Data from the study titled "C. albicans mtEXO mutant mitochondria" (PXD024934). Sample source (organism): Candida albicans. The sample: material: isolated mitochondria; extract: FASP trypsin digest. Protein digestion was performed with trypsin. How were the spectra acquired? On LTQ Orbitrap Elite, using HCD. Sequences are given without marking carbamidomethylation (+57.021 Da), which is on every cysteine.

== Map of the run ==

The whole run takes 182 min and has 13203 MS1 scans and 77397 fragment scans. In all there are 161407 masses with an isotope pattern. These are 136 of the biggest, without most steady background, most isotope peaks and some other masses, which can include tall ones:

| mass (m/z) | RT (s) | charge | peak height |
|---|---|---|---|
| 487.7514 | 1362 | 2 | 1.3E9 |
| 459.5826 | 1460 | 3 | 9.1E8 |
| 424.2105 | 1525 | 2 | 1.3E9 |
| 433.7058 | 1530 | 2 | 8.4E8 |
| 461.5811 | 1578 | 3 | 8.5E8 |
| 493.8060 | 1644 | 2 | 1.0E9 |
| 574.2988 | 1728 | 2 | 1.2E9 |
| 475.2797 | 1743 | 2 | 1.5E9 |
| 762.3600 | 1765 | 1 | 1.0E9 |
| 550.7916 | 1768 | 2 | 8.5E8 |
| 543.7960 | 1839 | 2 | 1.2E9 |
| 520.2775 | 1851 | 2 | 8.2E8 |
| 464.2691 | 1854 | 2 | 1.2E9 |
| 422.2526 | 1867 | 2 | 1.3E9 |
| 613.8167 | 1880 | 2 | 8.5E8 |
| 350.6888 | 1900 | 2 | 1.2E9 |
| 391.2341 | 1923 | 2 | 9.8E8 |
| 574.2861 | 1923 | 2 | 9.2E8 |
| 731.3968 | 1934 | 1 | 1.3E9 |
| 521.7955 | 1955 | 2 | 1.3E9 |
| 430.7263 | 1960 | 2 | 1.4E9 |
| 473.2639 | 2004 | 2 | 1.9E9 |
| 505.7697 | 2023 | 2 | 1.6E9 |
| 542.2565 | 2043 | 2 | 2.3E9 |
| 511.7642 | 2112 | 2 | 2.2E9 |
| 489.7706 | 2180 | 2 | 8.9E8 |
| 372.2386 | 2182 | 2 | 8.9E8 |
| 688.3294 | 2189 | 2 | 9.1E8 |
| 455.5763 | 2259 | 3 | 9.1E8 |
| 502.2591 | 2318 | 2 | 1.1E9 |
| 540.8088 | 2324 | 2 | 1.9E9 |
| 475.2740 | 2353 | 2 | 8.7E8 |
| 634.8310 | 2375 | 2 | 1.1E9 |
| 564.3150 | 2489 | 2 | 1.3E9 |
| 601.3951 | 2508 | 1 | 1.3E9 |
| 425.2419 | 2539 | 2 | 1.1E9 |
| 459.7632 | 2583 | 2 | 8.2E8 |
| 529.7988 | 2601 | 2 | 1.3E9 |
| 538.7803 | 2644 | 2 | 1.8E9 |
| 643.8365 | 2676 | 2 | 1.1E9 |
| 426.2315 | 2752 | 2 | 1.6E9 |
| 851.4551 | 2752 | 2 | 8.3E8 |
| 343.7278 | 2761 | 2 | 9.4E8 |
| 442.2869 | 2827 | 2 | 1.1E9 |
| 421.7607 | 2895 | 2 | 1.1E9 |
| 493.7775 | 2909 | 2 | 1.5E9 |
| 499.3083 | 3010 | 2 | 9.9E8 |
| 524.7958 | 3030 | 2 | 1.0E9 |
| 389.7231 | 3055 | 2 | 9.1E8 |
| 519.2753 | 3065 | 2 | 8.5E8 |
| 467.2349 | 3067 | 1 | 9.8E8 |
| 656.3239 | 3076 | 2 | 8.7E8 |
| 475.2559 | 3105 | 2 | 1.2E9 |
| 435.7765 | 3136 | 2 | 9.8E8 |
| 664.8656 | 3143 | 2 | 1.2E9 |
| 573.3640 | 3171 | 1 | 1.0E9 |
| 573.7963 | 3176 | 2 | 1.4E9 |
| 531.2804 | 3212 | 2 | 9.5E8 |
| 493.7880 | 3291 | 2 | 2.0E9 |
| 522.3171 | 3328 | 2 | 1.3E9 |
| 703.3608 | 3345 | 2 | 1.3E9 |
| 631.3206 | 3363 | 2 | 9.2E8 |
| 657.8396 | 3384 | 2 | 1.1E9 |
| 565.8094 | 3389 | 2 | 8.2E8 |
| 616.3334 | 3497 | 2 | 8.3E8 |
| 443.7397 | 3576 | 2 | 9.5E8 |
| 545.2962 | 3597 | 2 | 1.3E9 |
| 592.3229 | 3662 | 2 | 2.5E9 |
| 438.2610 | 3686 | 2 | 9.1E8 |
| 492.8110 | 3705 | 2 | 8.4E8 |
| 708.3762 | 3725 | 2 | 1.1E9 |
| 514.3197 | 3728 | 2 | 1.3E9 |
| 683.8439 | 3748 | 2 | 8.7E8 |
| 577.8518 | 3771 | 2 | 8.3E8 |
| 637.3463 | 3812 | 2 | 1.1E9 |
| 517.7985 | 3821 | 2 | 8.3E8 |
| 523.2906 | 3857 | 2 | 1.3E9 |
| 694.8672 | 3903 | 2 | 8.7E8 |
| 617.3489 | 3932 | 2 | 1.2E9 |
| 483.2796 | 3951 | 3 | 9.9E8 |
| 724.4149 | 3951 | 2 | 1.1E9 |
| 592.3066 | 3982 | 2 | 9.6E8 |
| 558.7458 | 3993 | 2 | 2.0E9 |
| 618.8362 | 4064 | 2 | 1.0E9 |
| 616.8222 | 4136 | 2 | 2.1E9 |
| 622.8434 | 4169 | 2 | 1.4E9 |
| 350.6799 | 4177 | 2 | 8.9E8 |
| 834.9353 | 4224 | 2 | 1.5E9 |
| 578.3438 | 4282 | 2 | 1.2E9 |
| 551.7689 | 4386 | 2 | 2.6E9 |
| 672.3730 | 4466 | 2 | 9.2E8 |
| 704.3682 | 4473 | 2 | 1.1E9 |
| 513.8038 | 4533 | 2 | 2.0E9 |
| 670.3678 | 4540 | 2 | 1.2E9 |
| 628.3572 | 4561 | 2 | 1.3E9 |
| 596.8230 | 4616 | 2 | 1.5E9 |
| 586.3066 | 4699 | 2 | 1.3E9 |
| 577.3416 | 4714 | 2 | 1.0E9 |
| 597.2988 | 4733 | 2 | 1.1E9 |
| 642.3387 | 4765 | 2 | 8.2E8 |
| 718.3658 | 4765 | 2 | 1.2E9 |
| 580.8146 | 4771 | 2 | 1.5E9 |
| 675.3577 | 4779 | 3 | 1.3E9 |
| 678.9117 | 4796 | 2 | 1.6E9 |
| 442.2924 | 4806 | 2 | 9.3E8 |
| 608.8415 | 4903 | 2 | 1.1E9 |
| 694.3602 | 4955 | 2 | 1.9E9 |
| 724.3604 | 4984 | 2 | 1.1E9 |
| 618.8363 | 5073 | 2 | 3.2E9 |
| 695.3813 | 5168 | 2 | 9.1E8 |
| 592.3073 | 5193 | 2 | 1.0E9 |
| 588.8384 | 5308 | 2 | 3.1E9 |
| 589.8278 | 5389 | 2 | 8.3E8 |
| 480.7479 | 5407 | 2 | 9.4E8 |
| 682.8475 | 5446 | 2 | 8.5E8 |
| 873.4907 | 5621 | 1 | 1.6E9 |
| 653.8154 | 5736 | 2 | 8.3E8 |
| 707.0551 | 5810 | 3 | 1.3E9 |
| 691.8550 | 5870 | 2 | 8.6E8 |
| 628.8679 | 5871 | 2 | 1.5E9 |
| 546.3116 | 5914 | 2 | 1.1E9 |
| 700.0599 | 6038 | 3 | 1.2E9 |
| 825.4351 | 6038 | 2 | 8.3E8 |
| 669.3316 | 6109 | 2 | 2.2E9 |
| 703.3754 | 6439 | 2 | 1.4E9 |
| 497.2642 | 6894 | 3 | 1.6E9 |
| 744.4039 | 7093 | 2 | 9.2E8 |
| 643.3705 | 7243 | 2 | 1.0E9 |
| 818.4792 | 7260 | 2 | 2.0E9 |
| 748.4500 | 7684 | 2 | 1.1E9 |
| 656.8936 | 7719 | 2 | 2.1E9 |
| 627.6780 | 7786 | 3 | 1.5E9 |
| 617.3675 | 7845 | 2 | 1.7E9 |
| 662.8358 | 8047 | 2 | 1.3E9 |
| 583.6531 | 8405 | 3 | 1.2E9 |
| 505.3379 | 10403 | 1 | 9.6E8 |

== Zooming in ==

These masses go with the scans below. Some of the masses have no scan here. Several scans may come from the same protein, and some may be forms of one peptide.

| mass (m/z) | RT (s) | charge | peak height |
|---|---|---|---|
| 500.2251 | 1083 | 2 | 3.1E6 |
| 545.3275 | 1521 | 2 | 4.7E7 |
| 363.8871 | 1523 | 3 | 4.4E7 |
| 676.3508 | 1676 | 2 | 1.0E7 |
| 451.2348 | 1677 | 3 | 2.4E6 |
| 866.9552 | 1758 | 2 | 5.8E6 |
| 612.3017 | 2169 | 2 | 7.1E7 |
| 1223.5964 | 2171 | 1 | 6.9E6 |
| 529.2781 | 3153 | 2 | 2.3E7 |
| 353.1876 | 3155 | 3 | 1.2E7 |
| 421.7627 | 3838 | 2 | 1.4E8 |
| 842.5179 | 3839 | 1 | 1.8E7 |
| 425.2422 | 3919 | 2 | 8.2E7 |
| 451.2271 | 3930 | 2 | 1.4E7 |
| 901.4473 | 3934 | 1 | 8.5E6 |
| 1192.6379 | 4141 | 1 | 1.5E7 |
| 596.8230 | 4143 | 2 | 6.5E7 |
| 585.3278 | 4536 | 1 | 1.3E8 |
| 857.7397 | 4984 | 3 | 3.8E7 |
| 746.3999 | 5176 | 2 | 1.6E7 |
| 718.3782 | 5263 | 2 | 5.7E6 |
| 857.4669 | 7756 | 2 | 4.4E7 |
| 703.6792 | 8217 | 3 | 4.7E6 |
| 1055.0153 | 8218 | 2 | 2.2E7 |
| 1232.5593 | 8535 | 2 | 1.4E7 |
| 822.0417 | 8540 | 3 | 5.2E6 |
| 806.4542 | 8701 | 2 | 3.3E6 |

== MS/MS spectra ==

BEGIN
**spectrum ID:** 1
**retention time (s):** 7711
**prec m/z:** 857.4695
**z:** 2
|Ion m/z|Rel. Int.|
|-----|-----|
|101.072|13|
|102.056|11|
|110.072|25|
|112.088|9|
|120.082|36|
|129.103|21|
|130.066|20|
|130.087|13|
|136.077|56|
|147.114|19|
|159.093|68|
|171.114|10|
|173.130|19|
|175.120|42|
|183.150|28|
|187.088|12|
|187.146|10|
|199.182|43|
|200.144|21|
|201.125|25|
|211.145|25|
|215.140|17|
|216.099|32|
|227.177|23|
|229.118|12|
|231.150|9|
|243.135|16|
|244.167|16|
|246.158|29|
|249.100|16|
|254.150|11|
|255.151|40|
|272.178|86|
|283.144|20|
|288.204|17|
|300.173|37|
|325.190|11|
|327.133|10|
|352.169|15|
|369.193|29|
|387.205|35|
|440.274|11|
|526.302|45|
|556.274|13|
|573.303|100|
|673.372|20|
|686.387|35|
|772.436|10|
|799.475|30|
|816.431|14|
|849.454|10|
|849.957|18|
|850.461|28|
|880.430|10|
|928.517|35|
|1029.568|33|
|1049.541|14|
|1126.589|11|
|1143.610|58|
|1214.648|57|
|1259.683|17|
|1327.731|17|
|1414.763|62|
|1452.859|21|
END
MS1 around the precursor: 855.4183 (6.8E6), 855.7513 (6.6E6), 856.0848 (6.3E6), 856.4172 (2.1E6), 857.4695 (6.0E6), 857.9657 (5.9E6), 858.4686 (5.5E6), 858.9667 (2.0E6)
What it could be:
* WLSLANTELLPTEAR [very high]
Source protein: Translation elongation factor EF1B gamma (CAM1, A0A1D8PKC3)
Assigned peaks: 102.056 = imm. E, 112.088 = imm. R-NH3, 159.093 = imm. W, 173.130 = int. LS-CO, 175.120 = y1, 183.150 = int. LP-CO, 201.125 = int. LS, 211.145 = int. LP, 215.140 = int. EL-CO, 216.099 = int. NT, 243.135 = int. EL, 246.158 = y2, 272.178 = a2, 300.173 = b2, 369.193 = b3-H2O, 387.205 = b3, 556.274 = y5-NH3, 573.303 = y5, 686.387 = y6, 799.475 = y7, 928.517 = y8, 1029.568 = y9, 1126.589 = y10-NH3, 1143.610 = y10, 1214.648 = y11, 1327.731 = y12, 1414.763 = y13
Probably co-isolated: LINDPINYVFPNAPK/2 at m/z 857.97, with 147.114 = y1, 227.177 = b2, 244.167 = y2, 526.302 = y5, 673.372 = y6, 772.436 = y7, 1259.683 = y11

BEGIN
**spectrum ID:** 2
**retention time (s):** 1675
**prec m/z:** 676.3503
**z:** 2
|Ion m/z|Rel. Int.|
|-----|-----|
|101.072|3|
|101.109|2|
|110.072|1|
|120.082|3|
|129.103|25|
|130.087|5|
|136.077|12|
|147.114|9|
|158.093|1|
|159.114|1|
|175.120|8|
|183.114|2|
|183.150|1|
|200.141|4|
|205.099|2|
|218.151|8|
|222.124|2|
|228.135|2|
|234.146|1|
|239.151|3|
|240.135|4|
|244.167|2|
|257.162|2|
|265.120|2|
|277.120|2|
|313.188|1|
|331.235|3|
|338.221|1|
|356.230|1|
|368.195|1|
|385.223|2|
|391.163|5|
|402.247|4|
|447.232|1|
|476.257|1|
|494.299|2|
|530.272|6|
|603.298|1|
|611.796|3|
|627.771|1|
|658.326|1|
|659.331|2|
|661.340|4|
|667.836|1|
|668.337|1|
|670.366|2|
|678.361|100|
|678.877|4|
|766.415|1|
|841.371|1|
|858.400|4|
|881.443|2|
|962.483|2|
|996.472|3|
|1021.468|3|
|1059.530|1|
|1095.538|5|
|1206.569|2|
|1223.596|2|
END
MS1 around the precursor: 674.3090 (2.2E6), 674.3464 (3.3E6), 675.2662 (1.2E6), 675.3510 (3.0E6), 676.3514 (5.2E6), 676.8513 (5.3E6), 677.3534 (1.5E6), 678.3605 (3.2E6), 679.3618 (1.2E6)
What it could be:
* KQVDDNSAYLAK [very high]
Source protein: Translation elongation factor EF1B gamma (CAM1, A0A1D8PKC3)
Assigned peaks: 101.072 = imm. Q, 101.109 = a1, 129.103 = y1-H2O, 130.087 = y1-NH3, 136.077 = imm. Y, 147.114 = y1, 200.141 = y2-H2O, 218.151 = y2, 239.151 = b2-H2O, 240.135 = b2-NH3, 257.162 = b2, 331.235 = y3, 338.221 = b3-H2O, 356.230 = b3, 494.299 = y4, 603.298 = b11++, 667.836 = precursor-NH3++, 668.337 = precursor-NH3++ isotope, 766.415 = y7, 841.371 = b8-NH3, 858.400 = b8, 881.443 = y8, 996.472 = y9, 1021.468 = b9, 1095.538 = y10, 1206.569 = y11-NH3, 1223.596 = y11

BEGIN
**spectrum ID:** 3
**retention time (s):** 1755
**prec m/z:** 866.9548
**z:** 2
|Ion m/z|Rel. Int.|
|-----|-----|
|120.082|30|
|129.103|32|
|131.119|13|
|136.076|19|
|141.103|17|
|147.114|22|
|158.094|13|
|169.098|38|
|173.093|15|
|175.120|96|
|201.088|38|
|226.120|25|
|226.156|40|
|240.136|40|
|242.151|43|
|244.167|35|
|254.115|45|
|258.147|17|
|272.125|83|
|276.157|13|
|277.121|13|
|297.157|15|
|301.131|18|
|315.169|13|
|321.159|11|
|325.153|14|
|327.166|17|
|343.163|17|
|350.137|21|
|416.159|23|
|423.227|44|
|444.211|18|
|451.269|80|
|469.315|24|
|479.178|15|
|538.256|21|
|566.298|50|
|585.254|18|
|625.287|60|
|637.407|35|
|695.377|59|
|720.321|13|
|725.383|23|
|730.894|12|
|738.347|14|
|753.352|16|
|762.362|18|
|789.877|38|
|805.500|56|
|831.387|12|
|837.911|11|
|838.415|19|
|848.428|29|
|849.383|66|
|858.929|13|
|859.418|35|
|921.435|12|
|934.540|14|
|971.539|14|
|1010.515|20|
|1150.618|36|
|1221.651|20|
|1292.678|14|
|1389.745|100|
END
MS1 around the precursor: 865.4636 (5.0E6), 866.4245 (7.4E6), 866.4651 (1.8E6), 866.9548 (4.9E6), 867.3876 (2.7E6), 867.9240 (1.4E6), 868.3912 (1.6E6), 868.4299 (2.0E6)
What it could be:
* EAAAPAASEEPAPAPKPK as its M+1 isotope [very high]
Source protein: Translation elongation factor EF1B gamma (CAM1, A0A1D8PKC3)
Assigned peaks: 129.103 = y1-H2O, 147.114 = y1, 173.093 = a2, 201.088 = b2, 226.156 = y2-H2O, 240.136 = int. AAP, 244.167 = y2, 254.115 = b3-H2O, 272.125 = b3, 315.169 = a4, 325.153 = b4-H2O, 327.166 = int. PAAS, 343.163 = b4, 469.315 = y4, 585.254 = int. PAASEE, 637.407 = y6, 695.377 = y14++, 730.894 = y15++, 805.500 = y8, 934.540 = y9, 1150.618 = y11, 1221.651 = y12, 1389.745 = y14

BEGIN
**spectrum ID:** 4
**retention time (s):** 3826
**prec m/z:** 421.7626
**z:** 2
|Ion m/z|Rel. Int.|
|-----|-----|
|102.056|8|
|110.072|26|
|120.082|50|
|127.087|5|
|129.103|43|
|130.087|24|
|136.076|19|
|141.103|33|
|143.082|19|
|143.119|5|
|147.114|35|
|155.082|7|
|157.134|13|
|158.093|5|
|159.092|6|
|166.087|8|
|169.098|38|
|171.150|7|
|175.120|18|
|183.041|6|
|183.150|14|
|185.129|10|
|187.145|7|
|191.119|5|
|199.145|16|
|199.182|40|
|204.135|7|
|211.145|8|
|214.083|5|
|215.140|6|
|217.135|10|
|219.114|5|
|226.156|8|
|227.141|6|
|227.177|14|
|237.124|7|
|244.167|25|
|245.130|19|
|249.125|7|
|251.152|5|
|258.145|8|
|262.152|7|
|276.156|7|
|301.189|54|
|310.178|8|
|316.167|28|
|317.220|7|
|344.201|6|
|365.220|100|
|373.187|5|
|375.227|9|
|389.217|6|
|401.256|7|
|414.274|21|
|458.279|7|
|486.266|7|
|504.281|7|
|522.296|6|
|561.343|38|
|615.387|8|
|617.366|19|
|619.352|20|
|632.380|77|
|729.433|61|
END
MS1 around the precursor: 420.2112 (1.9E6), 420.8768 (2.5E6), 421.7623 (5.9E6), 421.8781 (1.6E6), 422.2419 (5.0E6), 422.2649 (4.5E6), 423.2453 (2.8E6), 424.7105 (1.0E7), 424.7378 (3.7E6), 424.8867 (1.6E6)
What it could be:
* IPAFIGPK [very high]
Source protein: Translation elongation factor EF1B gamma (CAM1, A0A1D8PKC3)
Assigned peaks: 120.082 = imm. F, 127.087 = int. GP-CO, 129.103 = y1-H2O, 130.087 = y1-NH3, 141.103 = int. PA-CO, 147.114 = y1, 155.082 = int. GP, 169.098 = int. PA, 183.150 = a2, 191.119 = int. AF-CO, 211.145 = b2, 219.114 = int. AF, 226.156 = y2-H2O, 227.141 = y2-NH3, 244.167 = y2, 301.189 = y3, 316.167 = int. PAF, 365.220 = y7++, 414.274 = y4, 561.343 = y5, 632.380 = y6, 729.433 = y7

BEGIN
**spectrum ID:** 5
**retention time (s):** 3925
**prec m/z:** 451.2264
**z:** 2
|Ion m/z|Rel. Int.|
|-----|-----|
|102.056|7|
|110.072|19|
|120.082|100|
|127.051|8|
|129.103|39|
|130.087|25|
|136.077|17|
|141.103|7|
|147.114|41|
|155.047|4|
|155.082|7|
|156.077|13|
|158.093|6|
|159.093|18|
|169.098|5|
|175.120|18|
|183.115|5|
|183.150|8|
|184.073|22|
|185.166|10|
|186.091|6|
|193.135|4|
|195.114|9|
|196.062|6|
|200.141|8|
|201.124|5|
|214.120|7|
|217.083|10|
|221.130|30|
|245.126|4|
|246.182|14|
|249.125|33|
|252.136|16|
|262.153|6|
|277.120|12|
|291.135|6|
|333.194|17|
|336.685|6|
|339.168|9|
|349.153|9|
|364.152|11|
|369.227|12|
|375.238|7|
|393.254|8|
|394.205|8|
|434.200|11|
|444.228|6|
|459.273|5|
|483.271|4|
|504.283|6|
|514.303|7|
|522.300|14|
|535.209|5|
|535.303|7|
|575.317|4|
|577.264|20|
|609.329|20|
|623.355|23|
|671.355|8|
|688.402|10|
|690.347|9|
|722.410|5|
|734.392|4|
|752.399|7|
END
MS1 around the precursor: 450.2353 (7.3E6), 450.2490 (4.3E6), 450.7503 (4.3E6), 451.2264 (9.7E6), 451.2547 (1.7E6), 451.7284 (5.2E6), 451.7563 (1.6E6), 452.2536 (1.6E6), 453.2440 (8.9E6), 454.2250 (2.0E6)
What it could be:
* NPLDEWK [very high]
Source protein: Translation elongation factor EF1B gamma (CAM1, A0A1D8PKC3)
Assigned peaks: 102.056 = imm. E, 129.103 = y1-H2O, 130.087 = y1-NH3, 147.114 = y1, 159.093 = imm. W, 333.194 = y2, 394.205 = y6++, 444.228 = y3-H2O, 577.264 = y4, 690.347 = y5

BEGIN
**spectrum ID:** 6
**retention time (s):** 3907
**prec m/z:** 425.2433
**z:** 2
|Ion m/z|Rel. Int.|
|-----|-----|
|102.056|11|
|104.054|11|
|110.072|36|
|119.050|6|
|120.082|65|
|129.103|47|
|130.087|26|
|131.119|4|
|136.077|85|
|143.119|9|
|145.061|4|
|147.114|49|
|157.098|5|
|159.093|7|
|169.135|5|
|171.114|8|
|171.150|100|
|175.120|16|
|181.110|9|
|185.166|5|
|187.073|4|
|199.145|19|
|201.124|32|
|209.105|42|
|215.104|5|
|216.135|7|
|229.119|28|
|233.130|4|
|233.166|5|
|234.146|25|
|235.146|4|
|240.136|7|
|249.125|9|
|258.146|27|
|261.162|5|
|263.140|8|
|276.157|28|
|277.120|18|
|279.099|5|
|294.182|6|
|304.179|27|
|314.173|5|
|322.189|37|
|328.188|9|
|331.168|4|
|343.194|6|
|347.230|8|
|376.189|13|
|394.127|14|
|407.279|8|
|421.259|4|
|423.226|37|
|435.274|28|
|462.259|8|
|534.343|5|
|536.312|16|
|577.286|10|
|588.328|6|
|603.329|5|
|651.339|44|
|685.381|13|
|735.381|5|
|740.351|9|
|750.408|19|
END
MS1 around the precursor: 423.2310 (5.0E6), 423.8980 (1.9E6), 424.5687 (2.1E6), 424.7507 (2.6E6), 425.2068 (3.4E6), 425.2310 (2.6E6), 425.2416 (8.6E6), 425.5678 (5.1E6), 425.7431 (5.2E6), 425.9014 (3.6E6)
What it could be:
* VVDIFEK [very high]
Source protein: Translation elongation factor EF1B gamma (CAM1, A0A1D8PKC3)
Assigned peaks: 102.056 = imm. E, 120.082 = imm. F, 129.103 = y1-H2O, 130.087 = y1-NH3, 147.114 = y1, 171.150 = a2, 199.145 = b2, 258.146 = y2-H2O, 276.157 = y2, 314.173 = b3, 328.188 = int. VDI, 376.189 = int. DIF, 423.226 = y3, 536.312 = y4, 651.339 = y5, 750.408 = y6
Probably co-isolated: HALIVYDDLSK/3 at m/z 425.23, with 209.105 = b2, 234.146 = y2, 322.189 = b3, 347.230 = y3, 435.274 = b4, 462.259 = y4, 534.343 = b5, 577.286 = y5, 740.351 = y6

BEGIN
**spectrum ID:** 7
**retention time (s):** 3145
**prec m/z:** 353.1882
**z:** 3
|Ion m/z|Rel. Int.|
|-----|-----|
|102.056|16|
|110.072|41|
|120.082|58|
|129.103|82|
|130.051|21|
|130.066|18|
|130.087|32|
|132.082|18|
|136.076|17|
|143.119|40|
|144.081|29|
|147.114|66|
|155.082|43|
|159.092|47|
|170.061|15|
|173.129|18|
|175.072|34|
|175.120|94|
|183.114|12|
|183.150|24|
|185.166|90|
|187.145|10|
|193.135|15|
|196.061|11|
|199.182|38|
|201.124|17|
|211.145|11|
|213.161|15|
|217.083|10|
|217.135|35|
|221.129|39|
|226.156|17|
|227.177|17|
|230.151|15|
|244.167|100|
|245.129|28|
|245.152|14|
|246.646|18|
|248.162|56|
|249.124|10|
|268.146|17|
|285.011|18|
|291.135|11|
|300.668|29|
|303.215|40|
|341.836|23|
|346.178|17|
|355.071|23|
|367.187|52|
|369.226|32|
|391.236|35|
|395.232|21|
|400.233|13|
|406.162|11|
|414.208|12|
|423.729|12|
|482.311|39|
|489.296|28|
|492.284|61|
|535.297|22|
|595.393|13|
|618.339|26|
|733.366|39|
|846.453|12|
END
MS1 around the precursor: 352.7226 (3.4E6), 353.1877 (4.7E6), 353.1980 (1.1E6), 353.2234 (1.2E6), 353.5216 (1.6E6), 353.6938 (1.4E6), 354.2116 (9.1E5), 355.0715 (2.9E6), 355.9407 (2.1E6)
Against scan 5, this peptide measures about 156.10 Da heavier. Moved by the same mass: that scan's y1 to 303.215 (y2 here), y2 to 489.296 (y3 here), y4 to 733.366 (y5 here), y5 to 846.453 (y6 here).
What it could be:
* NPLDEWKR [very high]
Source protein: Translation elongation factor EF1B gamma (CAM1, A0A1D8PKC3)
Assigned peaks: 102.056 = imm. E, 159.092 = imm. W, 175.120 = y1, 245.152 = y3++, 300.668 = y4-H2O++, 303.215 = y2, 367.187 = y5++, 423.729 = y6++, 489.296 = y3, 618.339 = y4, 733.366 = y5, 846.453 = y6

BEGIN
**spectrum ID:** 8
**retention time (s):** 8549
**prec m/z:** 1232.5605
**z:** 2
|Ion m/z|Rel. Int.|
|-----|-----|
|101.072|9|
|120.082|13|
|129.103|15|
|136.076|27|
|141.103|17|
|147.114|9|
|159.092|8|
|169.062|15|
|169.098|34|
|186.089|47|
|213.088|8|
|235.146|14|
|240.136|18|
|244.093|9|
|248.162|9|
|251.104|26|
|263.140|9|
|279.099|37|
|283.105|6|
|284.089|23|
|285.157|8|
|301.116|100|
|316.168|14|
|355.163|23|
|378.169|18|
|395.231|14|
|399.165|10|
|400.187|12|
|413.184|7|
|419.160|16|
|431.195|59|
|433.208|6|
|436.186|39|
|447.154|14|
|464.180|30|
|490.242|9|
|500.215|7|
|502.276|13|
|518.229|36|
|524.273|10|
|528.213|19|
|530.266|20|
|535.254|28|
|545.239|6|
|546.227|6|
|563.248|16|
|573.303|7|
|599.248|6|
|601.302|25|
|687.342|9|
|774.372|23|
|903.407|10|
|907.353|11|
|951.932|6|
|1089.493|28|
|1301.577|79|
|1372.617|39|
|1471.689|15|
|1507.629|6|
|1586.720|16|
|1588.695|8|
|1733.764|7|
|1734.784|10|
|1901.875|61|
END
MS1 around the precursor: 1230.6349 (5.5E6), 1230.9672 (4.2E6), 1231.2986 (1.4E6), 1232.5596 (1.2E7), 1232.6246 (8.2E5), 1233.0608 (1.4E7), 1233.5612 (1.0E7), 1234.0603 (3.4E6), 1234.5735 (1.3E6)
What it could be:
* GQDYVPAFDVAPDWESYEFTK [very high]
Source protein: Translation elongation factor EF1B gamma (CAM1, A0A1D8PKC3)
Assigned peaks: 101.072 = imm. Q, 120.082 = imm. F, 129.103 = y1-H2O, 136.076 = imm. Y, 141.103 = int. PA-CO, 147.114 = y1, 159.092 = imm. W, 169.062 = b2-NH3, 169.098 = int. PA, 186.089 = b2, 213.088 = int. PD, 235.146 = int. YV-CO, 244.093 = int. QD, 248.162 = y2, 251.104 = int. SY, 263.140 = int. YV, 279.099 = int. DY, 283.105 = b3-H2O, 284.089 = b3-NH3, 301.116 = b3, 316.168 = int. PAF, 378.169 = int. DYV, 395.231 = y3, 431.195 = int. PAFD, 433.208 = int. AFDV, 436.186 = a4, 447.154 = b4-NH3, 464.180 = b4, 524.273 = y4, 528.213 = int. PDWE, 530.266 = int. PAFDV, 535.254 = a5, 545.239 = b5-H2O, 546.227 = b5-NH3, 563.248 = b5, 601.302 = int. PAFDVA, 687.342 = y5, 774.372 = y6, 903.407 = y7, 1089.493 = y8, 1301.577 = y10, 1372.617 = y11, 1471.689 = y12, 1586.720 = y13, 1733.764 = y14, 1901.875 = y16

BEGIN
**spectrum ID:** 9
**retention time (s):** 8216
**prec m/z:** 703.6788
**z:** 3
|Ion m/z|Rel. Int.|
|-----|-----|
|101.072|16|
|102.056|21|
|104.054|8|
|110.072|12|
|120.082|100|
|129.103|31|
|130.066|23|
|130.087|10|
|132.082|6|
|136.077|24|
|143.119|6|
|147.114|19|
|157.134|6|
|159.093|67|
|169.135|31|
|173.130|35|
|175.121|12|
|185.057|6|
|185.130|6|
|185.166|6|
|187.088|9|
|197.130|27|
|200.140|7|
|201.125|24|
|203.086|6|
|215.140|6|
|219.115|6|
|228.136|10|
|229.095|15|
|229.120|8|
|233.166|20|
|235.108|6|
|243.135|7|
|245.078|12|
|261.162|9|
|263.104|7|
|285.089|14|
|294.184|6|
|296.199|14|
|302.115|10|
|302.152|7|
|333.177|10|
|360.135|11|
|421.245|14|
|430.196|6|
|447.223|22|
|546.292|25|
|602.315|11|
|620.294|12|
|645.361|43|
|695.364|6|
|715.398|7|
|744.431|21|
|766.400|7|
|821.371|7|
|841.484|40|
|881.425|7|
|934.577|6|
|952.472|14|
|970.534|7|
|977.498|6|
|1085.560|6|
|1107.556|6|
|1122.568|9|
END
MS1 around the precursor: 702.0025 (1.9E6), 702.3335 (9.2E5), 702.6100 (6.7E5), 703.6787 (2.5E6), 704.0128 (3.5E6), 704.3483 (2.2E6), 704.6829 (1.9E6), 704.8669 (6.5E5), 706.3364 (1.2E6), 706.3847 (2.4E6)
What it could be:
* FINNMFAWDEPVVVNGEK [very high]
Source protein: Translation elongation factor EF1B gamma (CAM1, A0A1D8PKC3)
Assigned peaks: 102.056 = imm. E, 104.054 = imm. M, 120.082 = imm. F, 129.103 = y1-H2O, 130.087 = y1-NH3, 147.114 = y1, 159.093 = imm. W, 169.135 = int. PV-CO, 197.130 = int. PV, 200.140 = int. IN-CO, 219.115 = int. FA, 228.136 = int. IN, 229.095 = int. NN, 233.166 = a2, 245.078 = int. DE, 261.162 = b2, 296.199 = int. PVV, 302.115 = int. WD, 333.177 = y3, 360.135 = int. NNM, 421.245 = y8++, 430.196 = y4-NH3, 447.223 = y4, 546.292 = y5, 620.294 = b5, 645.361 = y6, 744.431 = y7, 821.371 = b7-NH3, 841.484 = y8, 970.534 = y9, 1085.560 = y10

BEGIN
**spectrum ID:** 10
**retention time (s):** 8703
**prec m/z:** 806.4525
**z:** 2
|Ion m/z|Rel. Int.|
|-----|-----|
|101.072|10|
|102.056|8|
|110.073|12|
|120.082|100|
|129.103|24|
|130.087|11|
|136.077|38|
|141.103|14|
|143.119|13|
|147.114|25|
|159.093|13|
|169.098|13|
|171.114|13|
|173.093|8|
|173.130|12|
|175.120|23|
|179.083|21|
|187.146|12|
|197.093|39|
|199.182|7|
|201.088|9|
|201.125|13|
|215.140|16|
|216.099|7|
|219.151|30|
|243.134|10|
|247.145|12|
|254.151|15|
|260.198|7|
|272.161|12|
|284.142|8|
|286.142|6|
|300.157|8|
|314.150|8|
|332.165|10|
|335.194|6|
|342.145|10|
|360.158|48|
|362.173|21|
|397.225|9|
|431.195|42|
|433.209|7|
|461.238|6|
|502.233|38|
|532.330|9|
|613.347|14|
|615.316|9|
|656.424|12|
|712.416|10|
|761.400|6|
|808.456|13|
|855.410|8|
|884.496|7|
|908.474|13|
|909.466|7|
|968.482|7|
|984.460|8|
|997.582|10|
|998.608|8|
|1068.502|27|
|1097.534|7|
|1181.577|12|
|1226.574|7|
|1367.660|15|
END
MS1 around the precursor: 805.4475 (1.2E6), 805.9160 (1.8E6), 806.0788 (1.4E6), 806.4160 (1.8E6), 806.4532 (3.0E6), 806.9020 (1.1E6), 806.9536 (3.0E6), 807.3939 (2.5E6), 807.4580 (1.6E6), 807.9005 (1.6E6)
What it could be: none found
Several fragments fit a peptide of similar m/z: FVDALCFNDLIMR/2 at m/z 807.40, with 175.120 = y1, 247.145 = b2, 362.173 = b3, 433.209 = b4, 532.330 = y4, 761.400 = y6, 1068.502 = y8, 1181.577 = y9

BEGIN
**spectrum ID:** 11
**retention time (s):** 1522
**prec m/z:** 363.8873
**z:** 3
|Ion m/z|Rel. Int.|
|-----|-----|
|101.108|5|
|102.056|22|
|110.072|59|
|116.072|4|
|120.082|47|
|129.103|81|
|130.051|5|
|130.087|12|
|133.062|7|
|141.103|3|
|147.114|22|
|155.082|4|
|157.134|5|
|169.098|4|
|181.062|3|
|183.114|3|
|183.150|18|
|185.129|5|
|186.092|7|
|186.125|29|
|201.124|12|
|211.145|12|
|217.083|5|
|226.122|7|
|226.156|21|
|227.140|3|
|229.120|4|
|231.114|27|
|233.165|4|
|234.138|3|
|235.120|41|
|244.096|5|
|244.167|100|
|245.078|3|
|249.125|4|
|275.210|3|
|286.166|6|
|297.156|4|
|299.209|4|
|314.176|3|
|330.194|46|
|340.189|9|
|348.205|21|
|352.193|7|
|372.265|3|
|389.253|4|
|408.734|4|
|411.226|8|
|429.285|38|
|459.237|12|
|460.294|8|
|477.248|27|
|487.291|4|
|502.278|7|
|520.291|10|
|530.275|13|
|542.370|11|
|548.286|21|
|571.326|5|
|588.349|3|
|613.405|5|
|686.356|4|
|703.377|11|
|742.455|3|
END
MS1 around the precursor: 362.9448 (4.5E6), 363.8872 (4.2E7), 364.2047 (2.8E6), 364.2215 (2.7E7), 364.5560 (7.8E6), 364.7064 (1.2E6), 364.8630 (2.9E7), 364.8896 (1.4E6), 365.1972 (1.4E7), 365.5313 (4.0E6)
What it could be:
* HPLEALGKPK [very high]
Source protein: Translation elongation factor EF1B gamma (CAM1, A0A1D8PKC3)
Assigned peaks: 101.108 = imm. K, 102.056 = imm. E, 110.072 = imm. H, 129.103 = y1-H2O, 130.087 = y1-NH3, 147.114 = y1, 157.134 = int. AL-CO, 183.150 = int. PL-CO, 185.129 = int. AL, 186.125 = int. GK, 211.145 = int. PL, 226.156 = y2-H2O, 227.140 = y2-NH3, 235.120 = b2, 244.167 = y2, 299.209 = int. LGK, 330.194 = b3-H2O, 340.189 = int. PLE, 348.205 = b3, 372.265 = y3, 411.226 = int. PLEA, 429.285 = y4, 459.237 = b4-H2O, 477.248 = b4, 520.291 = a5, 530.275 = b5-H2O, 542.370 = y5, 548.286 = b5, 613.405 = y6, 742.455 = y7

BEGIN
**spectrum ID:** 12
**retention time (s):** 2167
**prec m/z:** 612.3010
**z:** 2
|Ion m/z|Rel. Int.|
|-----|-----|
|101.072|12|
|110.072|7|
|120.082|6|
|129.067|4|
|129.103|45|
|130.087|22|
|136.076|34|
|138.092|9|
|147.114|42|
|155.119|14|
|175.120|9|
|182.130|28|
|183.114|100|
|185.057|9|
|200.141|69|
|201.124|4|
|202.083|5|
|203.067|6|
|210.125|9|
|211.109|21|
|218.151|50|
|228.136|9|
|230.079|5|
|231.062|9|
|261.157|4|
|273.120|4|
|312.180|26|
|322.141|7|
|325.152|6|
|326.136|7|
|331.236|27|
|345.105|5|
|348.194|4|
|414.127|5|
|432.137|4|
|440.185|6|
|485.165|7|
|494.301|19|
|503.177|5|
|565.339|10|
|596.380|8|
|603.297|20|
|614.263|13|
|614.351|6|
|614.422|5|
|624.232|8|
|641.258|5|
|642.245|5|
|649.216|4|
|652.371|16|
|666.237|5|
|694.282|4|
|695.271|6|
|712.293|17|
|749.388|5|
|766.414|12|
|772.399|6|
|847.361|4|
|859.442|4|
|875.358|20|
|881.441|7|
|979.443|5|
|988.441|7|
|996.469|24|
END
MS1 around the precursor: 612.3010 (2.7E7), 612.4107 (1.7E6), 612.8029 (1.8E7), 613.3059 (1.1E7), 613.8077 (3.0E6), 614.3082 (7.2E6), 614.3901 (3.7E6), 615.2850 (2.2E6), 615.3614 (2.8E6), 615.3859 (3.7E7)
Relative to scan 2, this peptide measures about 128.10 Da lighter. Shared peaks include that scan's y1, y2, y3, y4, y7, y8 and y9. Moved by the same mass: that scan's b3 to 228.136 (b2 here).
What it could be:
* QVDDNSAYLAK [very high]
Source protein: Translation elongation factor EF1B gamma (CAM1, A0A1D8PKC3)
Assigned peaks: 101.072 = a1, 129.103 = y1-H2O, 130.087 = y1-NH3, 136.076 = imm. Y, 147.114 = y1, 200.141 = a2, 201.124 = y2-NH3, 202.083 = int. NS, 203.067 = int. DD-CO, 210.125 = b2-H2O, 211.109 = b2-NH3, 218.151 = y2, 228.136 = b2, 230.079 = int. DN, 231.062 = int. DD, 273.120 = int. NSA, 322.141 = int. SAY, 325.152 = b3-H2O, 326.136 = b3-NH3, 331.236 = y3, 345.105 = int. DDN, 348.194 = int. AYL, 432.137 = int. DDNS, 440.185 = b4-H2O, 494.301 = y4, 565.339 = y5, 603.297 = precursor-H2O++, 641.258 = b6-H2O, 642.245 = b6-NH3, 652.371 = y6, 712.293 = b7-H2O, 749.388 = y7-NH3, 766.414 = y7, 875.358 = b8-H2O, 881.441 = y8, 979.443 = y9-NH3, 988.441 = b9-H2O, 996.469 = y9

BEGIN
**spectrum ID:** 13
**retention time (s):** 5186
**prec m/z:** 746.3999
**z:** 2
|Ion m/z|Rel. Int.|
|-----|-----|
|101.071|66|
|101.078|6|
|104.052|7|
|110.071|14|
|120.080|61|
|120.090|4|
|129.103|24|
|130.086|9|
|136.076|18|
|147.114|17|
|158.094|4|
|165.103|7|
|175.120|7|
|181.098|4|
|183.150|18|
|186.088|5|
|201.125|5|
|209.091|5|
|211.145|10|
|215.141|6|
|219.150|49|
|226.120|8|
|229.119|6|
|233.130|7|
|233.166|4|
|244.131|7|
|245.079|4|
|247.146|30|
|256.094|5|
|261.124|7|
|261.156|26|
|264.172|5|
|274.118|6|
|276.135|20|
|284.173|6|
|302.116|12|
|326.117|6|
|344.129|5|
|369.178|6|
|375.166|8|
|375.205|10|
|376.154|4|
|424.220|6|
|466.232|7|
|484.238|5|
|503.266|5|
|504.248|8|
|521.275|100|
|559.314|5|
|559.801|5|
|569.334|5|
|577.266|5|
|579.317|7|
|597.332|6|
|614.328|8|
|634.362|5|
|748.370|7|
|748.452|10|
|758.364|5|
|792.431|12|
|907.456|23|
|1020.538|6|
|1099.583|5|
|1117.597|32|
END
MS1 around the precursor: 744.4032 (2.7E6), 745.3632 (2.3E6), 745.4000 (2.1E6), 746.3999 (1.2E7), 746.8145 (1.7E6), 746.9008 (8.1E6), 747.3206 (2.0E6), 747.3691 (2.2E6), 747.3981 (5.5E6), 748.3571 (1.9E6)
What it could be:
* VFQPLN(deam)GTIPYNK [very high]
Source protein: Translation elongation factor EF1B gamma (CAM1, A0A1D8PKC3)
Assigned peaks: 101.071 = imm. Q, 120.080 = imm. F, 129.103 = y1-H2O, 130.086 = y1-NH3, 136.076 = imm. Y, 147.114 = y1, 183.150 = int. PL-CO, 201.125 = int. LN(deam)-CO, 211.145 = int. PL, 215.141 = int. TI, 219.150 = a2, 226.120 = int. QP, 229.119 = int. LN(deam), 233.130 = int. PY-CO, 244.131 = y2-NH3, 247.146 = b2, 261.124 = int. PY, 261.156 = y2, 276.135 = int. FQ, 375.166 = int. PYN, 375.205 = b3, 424.220 = y3, 503.266 = y4-H2O, 504.248 = y4-NH3, 521.275 = y4, 597.332 = int. PLN(deam)GTI, 614.328 = y11-H2O++, 634.362 = y5, 792.431 = y7, 907.456 = y8, 1020.538 = y9, 1099.583 = y10-H2O, 1117.597 = y10

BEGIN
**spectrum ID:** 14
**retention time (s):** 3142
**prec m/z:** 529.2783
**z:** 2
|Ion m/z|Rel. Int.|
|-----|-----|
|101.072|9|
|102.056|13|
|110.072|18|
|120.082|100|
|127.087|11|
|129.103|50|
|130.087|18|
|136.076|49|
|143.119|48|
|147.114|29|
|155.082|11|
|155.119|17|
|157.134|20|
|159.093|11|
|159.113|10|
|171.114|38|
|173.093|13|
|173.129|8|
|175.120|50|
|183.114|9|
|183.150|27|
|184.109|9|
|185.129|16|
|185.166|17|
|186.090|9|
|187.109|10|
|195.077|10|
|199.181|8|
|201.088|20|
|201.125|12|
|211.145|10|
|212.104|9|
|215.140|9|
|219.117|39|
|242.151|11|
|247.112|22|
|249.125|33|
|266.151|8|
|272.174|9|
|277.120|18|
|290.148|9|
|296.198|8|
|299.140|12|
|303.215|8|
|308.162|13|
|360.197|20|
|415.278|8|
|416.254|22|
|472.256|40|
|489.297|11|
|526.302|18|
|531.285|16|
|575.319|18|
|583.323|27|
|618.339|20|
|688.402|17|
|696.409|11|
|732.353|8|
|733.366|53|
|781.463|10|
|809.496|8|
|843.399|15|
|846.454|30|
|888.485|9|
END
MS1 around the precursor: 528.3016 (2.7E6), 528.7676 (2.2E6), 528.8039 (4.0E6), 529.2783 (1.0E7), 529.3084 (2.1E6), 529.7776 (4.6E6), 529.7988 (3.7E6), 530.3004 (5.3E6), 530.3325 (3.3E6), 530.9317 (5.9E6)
Same neutral mass as scan 7, at another charge and at about the same time. Recurring here: scan 7's y1, y2, y3, y4, y5 and y6.
What it could be:
* NPLDEWKR [very high]
Source protein: Translation elongation factor EF1B gamma (CAM1, A0A1D8PKC3)
Assigned peaks: 102.056 = imm. E, 159.093 = imm. W, 175.120 = y1, 184.109 = a2, 195.077 = b2-NH3, 212.104 = b2, 303.215 = y2, 308.162 = b3-NH3, 472.256 = y7++, 489.297 = y3, 618.339 = y4, 733.366 = y5, 846.454 = y6

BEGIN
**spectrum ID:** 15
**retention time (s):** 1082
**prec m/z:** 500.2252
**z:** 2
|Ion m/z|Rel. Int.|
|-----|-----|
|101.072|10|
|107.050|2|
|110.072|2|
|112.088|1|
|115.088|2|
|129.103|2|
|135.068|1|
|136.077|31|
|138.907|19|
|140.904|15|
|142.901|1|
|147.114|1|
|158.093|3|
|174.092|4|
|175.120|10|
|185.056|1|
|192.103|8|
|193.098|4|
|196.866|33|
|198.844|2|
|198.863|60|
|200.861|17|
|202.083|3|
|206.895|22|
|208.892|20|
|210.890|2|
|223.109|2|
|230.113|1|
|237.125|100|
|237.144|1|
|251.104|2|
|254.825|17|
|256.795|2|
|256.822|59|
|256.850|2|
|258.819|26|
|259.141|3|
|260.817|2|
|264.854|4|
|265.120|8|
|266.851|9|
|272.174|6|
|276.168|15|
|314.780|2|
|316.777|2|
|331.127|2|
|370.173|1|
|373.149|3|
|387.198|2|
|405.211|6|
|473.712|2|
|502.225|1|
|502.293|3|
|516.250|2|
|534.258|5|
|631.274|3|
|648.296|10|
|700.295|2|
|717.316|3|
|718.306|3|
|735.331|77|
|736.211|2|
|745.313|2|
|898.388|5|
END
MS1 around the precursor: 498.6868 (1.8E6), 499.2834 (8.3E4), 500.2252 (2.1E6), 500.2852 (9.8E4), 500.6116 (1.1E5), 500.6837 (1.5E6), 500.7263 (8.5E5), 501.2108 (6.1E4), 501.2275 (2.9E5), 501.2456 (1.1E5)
What it could be:
* TYSNEETR [very high]
Source protein: Translation elongation factor EF1B gamma (CAM1, A0A1D8PKC3)
Assigned peaks: 112.088 = imm. R-NH3, 136.077 = imm. Y, 158.093 = y1-NH3, 175.120 = y1, 202.083 = int. SN, 223.109 = int. YS-CO, 237.125 = a2, 251.104 = int. YS, 259.141 = y2-NH3, 265.120 = b2, 276.168 = y2, 331.127 = int. SNE, 387.198 = y3-H2O, 405.211 = y3, 516.250 = y4-H2O, 534.258 = y4, 631.274 = y5-NH3, 648.296 = y5, 717.316 = y6-H2O, 718.306 = y6-NH3, 735.331 = y6, 898.388 = y7

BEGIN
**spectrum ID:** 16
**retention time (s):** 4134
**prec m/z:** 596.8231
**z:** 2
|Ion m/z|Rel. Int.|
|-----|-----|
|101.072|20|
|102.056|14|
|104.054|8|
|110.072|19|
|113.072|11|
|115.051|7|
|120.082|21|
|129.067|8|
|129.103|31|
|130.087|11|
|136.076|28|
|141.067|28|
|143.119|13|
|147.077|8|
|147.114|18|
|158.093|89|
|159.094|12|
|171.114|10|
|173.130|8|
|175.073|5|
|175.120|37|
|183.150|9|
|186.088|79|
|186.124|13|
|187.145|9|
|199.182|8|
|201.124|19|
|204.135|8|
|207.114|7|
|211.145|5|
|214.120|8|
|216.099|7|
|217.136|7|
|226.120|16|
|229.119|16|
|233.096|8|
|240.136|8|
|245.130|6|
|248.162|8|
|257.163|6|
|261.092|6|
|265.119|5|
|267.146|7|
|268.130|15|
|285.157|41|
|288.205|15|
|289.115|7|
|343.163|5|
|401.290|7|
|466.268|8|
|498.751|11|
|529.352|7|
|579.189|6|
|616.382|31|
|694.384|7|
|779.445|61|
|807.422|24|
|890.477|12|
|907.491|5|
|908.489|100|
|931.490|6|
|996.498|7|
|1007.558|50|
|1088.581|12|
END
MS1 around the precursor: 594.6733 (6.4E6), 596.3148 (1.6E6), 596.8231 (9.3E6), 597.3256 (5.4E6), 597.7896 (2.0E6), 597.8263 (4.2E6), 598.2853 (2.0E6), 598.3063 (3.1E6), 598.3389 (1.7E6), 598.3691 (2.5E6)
What it could be:
* NAVEYSQILR [very high]
Source protein: Translation elongation factor EF1B gamma (CAM1, A0A1D8PKC3)
Assigned peaks: 101.072 = imm. Q, 102.056 = imm. E, 136.076 = imm. Y, 143.119 = int. AV-CO, 158.093 = a2, 171.114 = int. AV, 175.120 = y1, 186.088 = b2, 201.124 = int. VE-CO, 216.099 = int. SQ, 229.119 = int. VE, 257.163 = a3, 267.146 = b3-H2O, 268.130 = b3-NH3, 285.157 = b3, 288.205 = y2, 401.290 = y3, 529.352 = y4, 616.382 = y5, 779.445 = y6, 890.477 = y7-H2O, 908.489 = y7, 1007.558 = y8

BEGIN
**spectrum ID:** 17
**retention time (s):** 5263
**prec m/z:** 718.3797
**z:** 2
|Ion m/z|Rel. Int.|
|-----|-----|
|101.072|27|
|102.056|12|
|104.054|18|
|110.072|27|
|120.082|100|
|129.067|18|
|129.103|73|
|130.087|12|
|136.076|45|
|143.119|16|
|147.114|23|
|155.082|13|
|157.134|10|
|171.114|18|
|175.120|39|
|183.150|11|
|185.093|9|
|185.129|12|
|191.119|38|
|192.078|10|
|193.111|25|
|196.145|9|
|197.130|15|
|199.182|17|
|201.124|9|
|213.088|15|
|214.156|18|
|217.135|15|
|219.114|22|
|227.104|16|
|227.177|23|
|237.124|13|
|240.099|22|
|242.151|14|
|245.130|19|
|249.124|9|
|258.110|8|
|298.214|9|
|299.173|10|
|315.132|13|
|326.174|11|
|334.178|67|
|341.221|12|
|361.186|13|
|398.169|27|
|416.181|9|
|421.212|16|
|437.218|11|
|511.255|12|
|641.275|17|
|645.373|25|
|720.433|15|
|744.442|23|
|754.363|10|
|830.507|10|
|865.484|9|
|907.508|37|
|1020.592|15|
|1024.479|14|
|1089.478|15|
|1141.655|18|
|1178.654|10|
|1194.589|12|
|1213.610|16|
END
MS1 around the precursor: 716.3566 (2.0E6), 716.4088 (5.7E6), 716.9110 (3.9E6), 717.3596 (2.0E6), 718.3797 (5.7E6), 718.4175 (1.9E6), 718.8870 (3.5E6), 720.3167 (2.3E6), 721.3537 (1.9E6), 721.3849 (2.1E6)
What it could be:
* (ac)-SQGTLYVTQQIR [high]
Source protein: Translation elongation factor EF1B gamma (CAM1, A0A1D8PKC3)
Assigned peaks: 101.072 = imm. Q, 102.056 = a1, 136.076 = imm. Y, 175.120 = y1, 240.099 = b2-H2O, 258.110 = b2, 315.132 = b3, 398.169 = b4-H2O, 416.181 = b4, 511.255 = b5-H2O, 645.373 = y5, 744.442 = y6, 907.508 = y7, 1020.592 = y8, 1178.654 = y10

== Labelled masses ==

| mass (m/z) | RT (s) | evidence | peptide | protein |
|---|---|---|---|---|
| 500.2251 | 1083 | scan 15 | TYSNEETR | CAM1 |
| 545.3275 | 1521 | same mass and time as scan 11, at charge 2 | HPLEALGKPK | CAM1 |
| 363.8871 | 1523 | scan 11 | HPLEALGKPK | CAM1 |
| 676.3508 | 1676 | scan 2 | KQVDDNSAYLAK | CAM1 |
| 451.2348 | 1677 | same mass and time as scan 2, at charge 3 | KQVDDNSAYLAK | CAM1 |
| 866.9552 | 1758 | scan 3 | EAAAPAASEEPAPAPKPK as its M+1 isotope | CAM1 |
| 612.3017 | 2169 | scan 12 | QVDDNSAYLAK | CAM1 |
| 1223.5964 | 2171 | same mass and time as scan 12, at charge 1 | QVDDNSAYLAK | CAM1 |
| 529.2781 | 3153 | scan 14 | NPLDEWKR | CAM1 |
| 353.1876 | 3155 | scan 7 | NPLDEWKR | CAM1 |
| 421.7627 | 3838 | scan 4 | IPAFIGPK | CAM1 |
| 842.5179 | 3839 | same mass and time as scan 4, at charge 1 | IPAFIGPK | CAM1 |
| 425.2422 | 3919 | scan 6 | VVDIFEK | CAM1 |
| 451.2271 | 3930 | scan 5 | NPLDEWK | CAM1 |
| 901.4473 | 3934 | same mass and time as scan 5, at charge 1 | NPLDEWK | CAM1 |
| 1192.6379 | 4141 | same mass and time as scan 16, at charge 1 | NAVEYSQILR | CAM1 |
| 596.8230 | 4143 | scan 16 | NAVEYSQILR | CAM1 |
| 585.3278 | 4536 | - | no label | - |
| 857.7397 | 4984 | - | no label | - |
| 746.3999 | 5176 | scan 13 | VFQPLN(deam)GTIPYNK | CAM1 |
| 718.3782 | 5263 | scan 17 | (ac)-SQGTLYVTQQIR | CAM1 |
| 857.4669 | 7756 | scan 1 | WLSLANTELLPTEAR | CAM1 |
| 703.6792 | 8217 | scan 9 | FINNMFAWDEPVVVNGEK | CAM1 |
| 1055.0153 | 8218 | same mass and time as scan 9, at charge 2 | FINNMFAWDEPVVVNGEK | CAM1 |
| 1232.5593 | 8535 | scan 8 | GQDYVPAFDVAPDWESYEFTK | CAM1 |
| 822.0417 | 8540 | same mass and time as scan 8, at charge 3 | GQDYVPAFDVAPDWESYEFTK | CAM1 |
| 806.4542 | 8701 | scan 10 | no label | - |

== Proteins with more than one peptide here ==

- Scans 1, 2, 3, 4, 5, 6, 7, 8, 9, 11, 12, 13, 14, 15, 16 and 17: 15 peptides of Translation elongation factor EF1B gamma (CAM1, A0A1D8PKC3). These scans cover residues 2-13, 46-53, 81-137, 234-277, 354-374 and 385-402 of its 412 residues.